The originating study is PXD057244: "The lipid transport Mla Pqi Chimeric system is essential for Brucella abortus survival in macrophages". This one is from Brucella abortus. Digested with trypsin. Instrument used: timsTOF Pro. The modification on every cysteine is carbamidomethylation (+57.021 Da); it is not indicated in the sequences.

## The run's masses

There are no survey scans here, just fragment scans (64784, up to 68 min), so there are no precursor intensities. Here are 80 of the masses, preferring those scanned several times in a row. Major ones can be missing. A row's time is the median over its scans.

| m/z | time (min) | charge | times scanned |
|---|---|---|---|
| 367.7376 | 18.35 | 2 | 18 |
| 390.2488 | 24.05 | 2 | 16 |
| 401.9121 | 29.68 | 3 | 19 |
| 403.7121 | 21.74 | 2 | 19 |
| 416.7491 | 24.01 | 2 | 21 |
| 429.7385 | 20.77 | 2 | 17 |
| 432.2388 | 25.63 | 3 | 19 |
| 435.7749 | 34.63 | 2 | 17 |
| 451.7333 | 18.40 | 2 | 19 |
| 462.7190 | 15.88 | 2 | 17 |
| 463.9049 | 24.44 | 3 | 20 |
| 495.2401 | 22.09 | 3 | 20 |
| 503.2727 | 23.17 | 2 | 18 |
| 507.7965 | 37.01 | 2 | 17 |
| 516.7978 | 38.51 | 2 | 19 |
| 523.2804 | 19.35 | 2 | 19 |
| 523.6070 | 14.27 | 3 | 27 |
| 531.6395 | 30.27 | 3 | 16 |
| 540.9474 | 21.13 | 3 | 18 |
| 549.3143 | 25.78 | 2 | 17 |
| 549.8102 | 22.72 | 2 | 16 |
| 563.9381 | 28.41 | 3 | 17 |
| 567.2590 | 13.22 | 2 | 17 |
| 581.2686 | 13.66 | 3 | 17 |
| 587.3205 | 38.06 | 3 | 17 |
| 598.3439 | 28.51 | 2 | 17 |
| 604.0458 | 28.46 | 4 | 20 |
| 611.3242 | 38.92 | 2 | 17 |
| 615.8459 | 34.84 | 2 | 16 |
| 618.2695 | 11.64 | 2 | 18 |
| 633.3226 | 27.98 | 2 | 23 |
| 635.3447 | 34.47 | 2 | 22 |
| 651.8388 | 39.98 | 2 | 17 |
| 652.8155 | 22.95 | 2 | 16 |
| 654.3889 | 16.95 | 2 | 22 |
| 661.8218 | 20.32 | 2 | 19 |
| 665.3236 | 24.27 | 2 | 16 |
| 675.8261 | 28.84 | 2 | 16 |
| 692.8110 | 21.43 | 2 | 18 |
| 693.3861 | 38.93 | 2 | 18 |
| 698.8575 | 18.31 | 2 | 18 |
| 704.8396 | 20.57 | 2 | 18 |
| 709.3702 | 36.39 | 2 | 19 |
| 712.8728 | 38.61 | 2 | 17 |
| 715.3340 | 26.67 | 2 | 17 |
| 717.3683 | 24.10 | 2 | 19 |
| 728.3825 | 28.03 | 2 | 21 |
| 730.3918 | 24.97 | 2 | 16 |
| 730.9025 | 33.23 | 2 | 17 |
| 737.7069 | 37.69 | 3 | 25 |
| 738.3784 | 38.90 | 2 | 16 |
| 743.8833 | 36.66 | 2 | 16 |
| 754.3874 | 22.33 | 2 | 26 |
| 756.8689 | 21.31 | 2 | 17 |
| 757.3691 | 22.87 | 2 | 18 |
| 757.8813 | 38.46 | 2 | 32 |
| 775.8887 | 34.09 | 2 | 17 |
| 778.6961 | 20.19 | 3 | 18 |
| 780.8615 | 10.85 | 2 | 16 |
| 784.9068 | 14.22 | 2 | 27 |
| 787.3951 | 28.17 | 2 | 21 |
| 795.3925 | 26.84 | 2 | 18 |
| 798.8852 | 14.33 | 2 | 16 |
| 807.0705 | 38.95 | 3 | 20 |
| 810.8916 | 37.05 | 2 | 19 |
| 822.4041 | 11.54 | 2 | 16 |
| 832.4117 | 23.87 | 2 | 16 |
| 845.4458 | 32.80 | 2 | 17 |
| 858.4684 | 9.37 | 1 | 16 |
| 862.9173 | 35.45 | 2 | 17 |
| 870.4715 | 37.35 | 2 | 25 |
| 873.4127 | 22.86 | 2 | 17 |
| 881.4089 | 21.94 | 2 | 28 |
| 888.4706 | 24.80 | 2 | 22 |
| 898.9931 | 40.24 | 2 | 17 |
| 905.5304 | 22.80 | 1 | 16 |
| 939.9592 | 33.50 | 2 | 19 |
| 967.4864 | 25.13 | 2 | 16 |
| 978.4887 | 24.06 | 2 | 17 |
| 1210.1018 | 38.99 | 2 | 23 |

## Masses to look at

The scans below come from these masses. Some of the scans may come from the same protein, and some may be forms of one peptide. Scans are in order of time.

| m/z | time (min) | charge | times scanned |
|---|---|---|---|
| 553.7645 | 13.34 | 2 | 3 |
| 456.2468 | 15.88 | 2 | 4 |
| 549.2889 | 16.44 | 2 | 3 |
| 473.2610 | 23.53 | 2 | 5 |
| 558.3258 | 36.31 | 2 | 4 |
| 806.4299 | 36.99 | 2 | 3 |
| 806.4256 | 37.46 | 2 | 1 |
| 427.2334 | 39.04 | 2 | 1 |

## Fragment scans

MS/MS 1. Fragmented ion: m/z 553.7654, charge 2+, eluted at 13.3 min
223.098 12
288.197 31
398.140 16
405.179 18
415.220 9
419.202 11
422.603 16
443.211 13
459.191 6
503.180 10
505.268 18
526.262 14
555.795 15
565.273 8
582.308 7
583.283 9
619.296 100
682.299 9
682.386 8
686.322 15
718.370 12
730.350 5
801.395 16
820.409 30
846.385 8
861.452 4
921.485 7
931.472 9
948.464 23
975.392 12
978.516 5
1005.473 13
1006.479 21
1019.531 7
Assignments:
619.296  y5
718.370  y6 +V
948.464  y8 +ET
1005.473  y9 +G
801.395  y7-H2O
415.220  int(TVDV)
443.211  int(VDVE)
Likeliest peptide: TGETVDVEEK
Posterior probability: 90%
Protein: Integration host factor subunit beta (ihfB, Q57FM3)

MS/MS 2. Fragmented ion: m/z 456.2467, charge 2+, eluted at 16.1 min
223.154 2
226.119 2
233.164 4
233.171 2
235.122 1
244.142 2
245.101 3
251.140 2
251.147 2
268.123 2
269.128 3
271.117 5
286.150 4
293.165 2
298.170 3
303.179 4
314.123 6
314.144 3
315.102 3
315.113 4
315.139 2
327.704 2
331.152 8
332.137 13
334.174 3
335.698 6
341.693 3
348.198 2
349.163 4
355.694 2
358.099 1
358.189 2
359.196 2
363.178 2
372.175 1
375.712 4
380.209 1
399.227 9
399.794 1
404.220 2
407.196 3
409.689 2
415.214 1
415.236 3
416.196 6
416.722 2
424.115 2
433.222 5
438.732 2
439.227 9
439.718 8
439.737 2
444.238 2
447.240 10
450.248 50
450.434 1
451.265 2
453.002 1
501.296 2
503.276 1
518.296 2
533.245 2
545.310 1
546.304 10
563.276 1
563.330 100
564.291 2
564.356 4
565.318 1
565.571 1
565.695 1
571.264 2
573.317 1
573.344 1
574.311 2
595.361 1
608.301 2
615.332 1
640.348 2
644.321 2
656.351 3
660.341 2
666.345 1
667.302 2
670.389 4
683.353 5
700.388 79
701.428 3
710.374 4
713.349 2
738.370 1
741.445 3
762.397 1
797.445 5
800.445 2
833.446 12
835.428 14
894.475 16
Assignments:
303.179  y2 +QR
450.248  y3 +F
563.330  y4 +L
700.388  y5 +H
797.445  y6 +P
399.227  y6^2
349.163  b3 +NPH
286.150  y2-NH3
433.222  y3-NH3
546.304  y4-NH3
331.152  b3-H2O
332.137  b3-NH3
444.238  b4-H2O
447.240  precursor-H2O^2
235.122  int(PH)
Likeliest peptide: NPHLFQR
Posterior probability: 99%
Protein: Integration host factor subunit beta (ihfB, Q57FM3)

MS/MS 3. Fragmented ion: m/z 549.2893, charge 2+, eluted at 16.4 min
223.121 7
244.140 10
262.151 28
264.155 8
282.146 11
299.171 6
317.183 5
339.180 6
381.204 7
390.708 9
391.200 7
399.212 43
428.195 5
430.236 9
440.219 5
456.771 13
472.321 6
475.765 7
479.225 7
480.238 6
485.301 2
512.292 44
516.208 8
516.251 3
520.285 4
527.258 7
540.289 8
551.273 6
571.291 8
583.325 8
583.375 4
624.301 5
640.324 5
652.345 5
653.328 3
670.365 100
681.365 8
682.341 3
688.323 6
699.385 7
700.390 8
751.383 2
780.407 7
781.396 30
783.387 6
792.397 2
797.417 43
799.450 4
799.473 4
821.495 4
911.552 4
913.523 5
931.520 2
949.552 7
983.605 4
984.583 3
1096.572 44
Assignments:
262.151  y2 +SR
399.212  y3 +H
512.292  y4 +L
583.325  y5 +A
670.365  y6 +S
244.140  y2-H2O
381.204  y3-H2O
652.345  y6-H2O
653.328  y6-NH3
780.407  y7-H2O
781.396  y7-NH3
390.708  y7-H2O^2
391.200  y7-NH3^2
475.765  y9-H2O^2
282.146  b3-H2O
681.365  b7-H2O
682.341  b7-NH3
540.289  precursor-H2O^2
299.171  int(GLQ)
Likeliest peptide: EGLQSALHSR
Posterior probability: 99%
Protein: DUF1214 domain-containing protein (BruAb1_0603, Q57EF3)

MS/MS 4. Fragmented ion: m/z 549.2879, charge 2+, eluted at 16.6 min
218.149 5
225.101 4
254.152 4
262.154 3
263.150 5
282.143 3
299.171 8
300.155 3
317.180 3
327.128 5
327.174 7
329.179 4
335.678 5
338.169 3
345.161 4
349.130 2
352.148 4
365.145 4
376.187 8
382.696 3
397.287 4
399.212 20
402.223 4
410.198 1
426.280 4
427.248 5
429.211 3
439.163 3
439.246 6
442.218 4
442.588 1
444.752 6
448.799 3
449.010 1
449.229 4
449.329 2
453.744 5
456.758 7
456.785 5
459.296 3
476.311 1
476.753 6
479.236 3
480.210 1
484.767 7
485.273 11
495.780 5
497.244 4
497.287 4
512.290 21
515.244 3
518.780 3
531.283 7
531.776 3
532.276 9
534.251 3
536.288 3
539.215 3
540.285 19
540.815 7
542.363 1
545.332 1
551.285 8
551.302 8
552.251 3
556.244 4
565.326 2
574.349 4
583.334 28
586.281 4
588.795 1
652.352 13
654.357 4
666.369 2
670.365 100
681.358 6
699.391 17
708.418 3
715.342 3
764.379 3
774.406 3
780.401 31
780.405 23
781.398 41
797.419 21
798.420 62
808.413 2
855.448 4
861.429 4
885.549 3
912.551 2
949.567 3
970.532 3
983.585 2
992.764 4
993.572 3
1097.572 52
Same precursor as scan 3 and at about the same time. Shared peaks include scan 3's y2, y3, y4, y5 and y6.
Assignments:
262.154  y2 +SR
399.212  y3 +H
512.290  y4 +L
583.334  y5 +A
670.365  y6 +S
798.420  y7 +Q
484.767  y9^2 +GL
300.155  b3 +EGL
515.244  b5 +QS
586.281  b6 +A
565.326  y5-H2O
652.352  y6-H2O
327.174  y6-NH3^2
780.405  y7-H2O
781.398  y7-NH3
282.143  b3-H2O
410.198  b4-H2O
497.244  b5-H2O
681.358  b7-H2O
540.285  precursor-H2O^2
1097.572  precursor
299.171  int(GLQ)
Likeliest peptide: EGLQSALHSR
Posterior probability: 99%
Protein: DUF1214 domain-containing protein (BruAb1_0603, Q57EF3)

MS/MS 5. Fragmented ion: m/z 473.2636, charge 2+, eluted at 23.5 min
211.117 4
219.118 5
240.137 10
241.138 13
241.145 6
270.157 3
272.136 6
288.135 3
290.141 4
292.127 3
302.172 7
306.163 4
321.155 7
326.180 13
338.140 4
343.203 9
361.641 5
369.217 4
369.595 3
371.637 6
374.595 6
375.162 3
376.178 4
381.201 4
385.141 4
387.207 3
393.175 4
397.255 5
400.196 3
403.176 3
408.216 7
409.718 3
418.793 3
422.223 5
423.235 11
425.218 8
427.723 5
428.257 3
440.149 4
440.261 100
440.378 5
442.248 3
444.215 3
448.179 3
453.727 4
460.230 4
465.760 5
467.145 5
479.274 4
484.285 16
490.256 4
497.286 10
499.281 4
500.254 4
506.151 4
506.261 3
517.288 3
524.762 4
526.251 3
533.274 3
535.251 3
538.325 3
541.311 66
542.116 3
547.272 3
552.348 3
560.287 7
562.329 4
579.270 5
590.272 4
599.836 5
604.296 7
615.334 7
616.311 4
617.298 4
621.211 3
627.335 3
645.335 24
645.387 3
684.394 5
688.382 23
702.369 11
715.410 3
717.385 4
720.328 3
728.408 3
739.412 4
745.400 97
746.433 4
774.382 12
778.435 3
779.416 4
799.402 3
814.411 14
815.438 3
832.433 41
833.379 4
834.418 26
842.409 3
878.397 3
Assignments:
440.261  y4
541.311  y5 +T
688.382  y6 +F
745.400  y7 +G
832.433  y8 +S
506.261  b5
326.180  y3-NH3
423.235  y4-NH3
240.137  b3-H2O
387.207  b4-H2O
292.127  int(SGF)
393.175  int(SGFT)
Likeliest peptide: LSGFTPPAR
Posterior probability: 99%
Protein: DUF1214 domain-containing protein (BruAb1_0603, Q57EF3)

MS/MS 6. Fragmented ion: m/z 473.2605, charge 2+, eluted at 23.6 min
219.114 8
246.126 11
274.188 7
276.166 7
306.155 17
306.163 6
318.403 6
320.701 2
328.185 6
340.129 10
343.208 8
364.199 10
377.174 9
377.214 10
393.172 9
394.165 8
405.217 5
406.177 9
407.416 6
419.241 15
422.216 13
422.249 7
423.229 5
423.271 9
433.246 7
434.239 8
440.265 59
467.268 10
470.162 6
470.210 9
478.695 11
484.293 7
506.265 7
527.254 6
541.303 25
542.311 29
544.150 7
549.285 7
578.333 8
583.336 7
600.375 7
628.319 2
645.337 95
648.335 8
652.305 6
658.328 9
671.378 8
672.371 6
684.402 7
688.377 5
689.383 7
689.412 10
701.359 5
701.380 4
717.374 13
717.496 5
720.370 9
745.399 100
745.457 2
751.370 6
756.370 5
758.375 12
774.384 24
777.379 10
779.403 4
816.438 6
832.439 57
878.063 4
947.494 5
Same precursor as scan 5 and at about the same time. Recurring here: scan 5's b5, y4, y5, y6, y7 and y8.
Assignments:
343.208  y3 +PAR
440.265  y4 +P
541.303  y5 +T
688.377  y6 +F
745.399  y7 +G
832.439  y8 +S
405.217  b4
506.265  b5 +T
423.229  y4-NH3
364.199  y7-H2O^2
Likeliest peptide: LSGFTPPAR
Posterior probability: 99%
Protein: DUF1214 domain-containing protein (BruAb1_0603, Q57EF3)

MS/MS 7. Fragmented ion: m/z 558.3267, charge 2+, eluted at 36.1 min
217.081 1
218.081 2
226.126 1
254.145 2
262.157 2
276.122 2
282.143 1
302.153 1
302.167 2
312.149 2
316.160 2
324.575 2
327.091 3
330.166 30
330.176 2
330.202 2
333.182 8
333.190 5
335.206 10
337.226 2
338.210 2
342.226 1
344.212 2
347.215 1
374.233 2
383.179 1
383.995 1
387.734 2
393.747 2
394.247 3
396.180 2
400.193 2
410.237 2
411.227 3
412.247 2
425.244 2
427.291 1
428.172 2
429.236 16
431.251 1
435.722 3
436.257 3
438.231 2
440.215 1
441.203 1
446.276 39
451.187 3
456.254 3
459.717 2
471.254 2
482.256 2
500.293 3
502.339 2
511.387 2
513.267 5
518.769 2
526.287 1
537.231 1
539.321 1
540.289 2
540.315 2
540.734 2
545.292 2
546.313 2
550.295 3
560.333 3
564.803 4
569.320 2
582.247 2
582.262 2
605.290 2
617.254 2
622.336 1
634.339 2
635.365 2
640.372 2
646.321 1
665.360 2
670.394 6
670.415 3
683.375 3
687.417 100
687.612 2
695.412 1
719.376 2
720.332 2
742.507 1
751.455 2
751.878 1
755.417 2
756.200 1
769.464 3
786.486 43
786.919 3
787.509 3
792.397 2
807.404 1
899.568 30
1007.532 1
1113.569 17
Assignments:
333.190  y3 +ASR
446.276  y4 +I
687.417  y6 +QI
344.212  y6^2
786.486  y7 +V
393.747  y7^2
899.568  y8 +L
217.081  b2 +SE
330.166  b3 +L
429.236  b4 +V
316.160  y3-NH3
670.394  y6-NH3
335.206  y6-H2O^2
769.464  y7-NH3
411.227  b4-H2O
Likeliest peptide: SELVQIIASR
Posterior probability: 99%
Protein: Integration host factor subunit beta (ihfB, Q57FM3)

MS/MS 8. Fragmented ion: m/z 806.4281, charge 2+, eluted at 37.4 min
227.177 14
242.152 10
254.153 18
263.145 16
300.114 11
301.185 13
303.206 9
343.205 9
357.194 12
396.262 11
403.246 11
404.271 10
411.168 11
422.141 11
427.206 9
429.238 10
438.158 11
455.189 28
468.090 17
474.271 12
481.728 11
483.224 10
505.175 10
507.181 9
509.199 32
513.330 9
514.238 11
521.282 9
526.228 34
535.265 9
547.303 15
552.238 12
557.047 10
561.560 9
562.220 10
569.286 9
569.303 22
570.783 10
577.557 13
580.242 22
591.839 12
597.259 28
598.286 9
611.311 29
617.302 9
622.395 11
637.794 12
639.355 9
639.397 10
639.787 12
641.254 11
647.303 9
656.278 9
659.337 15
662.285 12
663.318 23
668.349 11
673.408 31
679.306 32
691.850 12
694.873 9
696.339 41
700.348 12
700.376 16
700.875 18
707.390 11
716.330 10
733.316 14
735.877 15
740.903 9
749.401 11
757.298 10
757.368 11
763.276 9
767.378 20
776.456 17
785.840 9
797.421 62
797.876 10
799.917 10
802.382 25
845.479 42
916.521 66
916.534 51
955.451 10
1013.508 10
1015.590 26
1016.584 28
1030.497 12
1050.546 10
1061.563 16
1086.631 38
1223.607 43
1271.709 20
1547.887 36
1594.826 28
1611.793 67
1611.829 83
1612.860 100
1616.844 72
Assignments:
673.408  y6
845.479  y8 +AT
916.521  y9 +A
1015.590  y10 +V
1086.631  y11 +A
1271.709  y13 +NA
700.875  y14^2 +E
749.401  y15^2 +P
455.189  b4
526.228  b5 +A
597.259  b6 +A
696.339  b7 +V
767.378  b8 +A
740.903  y15-NH3^2
438.158  b4-NH3
509.199  b5-NH3
580.242  b6-NH3
679.306  b7-NH3
797.421  precursor-H2O^2
242.152  int(AAV)
483.224  int(PENAA)
1016.584  y10+i
Likeliest peptide: NPENAAVAATTGLLNR
Posterior probability: 99%
Protein: Protease HtpX homolog (htpX, Q57B74)

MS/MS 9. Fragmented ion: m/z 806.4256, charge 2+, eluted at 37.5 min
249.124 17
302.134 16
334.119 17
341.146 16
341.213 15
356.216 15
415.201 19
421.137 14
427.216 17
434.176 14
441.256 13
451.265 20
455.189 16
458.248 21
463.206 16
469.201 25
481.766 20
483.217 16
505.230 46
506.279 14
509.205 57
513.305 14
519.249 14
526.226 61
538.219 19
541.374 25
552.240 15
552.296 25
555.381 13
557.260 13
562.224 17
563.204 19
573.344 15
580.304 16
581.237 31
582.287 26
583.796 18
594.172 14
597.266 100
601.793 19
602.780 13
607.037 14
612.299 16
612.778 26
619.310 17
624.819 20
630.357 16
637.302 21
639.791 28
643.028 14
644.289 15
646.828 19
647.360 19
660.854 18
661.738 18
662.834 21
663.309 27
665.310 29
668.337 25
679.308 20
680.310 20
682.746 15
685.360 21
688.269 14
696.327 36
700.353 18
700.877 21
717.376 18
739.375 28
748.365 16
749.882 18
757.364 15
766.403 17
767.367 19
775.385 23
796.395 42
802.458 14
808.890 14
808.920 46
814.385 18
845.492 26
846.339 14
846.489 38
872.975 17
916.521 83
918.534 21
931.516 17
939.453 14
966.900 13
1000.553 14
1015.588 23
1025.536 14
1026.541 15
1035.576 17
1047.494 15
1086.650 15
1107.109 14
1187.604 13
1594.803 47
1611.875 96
The same precursor as scan 8 and at about the same time. Recurring here: that scan's b5, b6, b7, b8, y8, y9, y10 and y14^2.
Assignments:
845.492  y8
916.521  y9 +A
1015.588  y10 +V
700.877  y14^2
341.146  b3 +NPE
455.189  b4 +N
526.226  b5 +A
597.266  b6 +A
696.327  b7 +V
767.367  b8 +A
939.453  b10 +AT
679.308  b7-NH3
668.337  a7
739.375  a8
483.217  int(PENAA)
582.287  int(PENAAV)
Likeliest peptide: NPENAAVAATTGLLNR
Posterior probability: 98%
Protein: Protease HtpX homolog (htpX, Q57B74)

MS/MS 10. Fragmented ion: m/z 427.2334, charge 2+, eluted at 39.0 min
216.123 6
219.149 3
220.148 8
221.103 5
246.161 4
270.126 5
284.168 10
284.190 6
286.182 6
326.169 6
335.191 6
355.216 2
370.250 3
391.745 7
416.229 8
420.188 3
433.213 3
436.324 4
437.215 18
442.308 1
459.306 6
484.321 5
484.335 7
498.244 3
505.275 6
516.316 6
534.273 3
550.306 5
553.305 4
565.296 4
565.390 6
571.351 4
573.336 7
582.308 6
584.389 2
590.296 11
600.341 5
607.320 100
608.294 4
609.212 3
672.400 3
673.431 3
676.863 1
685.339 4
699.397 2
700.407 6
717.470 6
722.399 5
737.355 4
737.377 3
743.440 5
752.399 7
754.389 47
Assignments:
437.215  y3 +FDR
550.306  y4 +L
607.320  y5 +G
754.389  y6 +F
420.188  y3-NH3
590.296  y5-NH3
737.355  y6-NH3
219.149  a2
Likeliest peptide: VFGLFDR
Posterior probability: 99%
Protein: Adenine deaminase (ade, Q578E4)

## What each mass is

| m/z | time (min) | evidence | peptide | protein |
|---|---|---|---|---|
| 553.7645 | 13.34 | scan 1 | TGETVDVEEK | ihfB |
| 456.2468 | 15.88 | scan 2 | NPHLFQR | ihfB |
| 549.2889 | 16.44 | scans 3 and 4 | EGLQSALHSR | DUF1214 domain-containing protein (Q57EF3) |
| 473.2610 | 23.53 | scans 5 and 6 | LSGFTPPAR | DUF1214 domain-containing protein (Q57EF3) |
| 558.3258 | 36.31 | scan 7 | SELVQIIASR | ihfB |
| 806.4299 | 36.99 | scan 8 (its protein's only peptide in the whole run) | NPENAAVAATTGLLNR | htpX (rests on one peptide) |
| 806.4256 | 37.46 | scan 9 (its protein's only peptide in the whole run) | NPENAAVAATTGLLNR | htpX (rests on one peptide) |
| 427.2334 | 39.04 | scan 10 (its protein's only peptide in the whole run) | VFGLFDR | ade (rests on one peptide) |

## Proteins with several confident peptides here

- Scans 1, 2 and 7: 3 peptides of Integration host factor subunit beta (ihfB, Q57FM3). These scans cover residues 4-20 and 66-75 of its 94 residues.
- Scans 3, 4, 5 and 6: 2 peptides of DUF1214 domain-containing protein (BruAb1_0603, Q57EF3). These scans cover residues 95-103 and 121-130 of its 203 residues.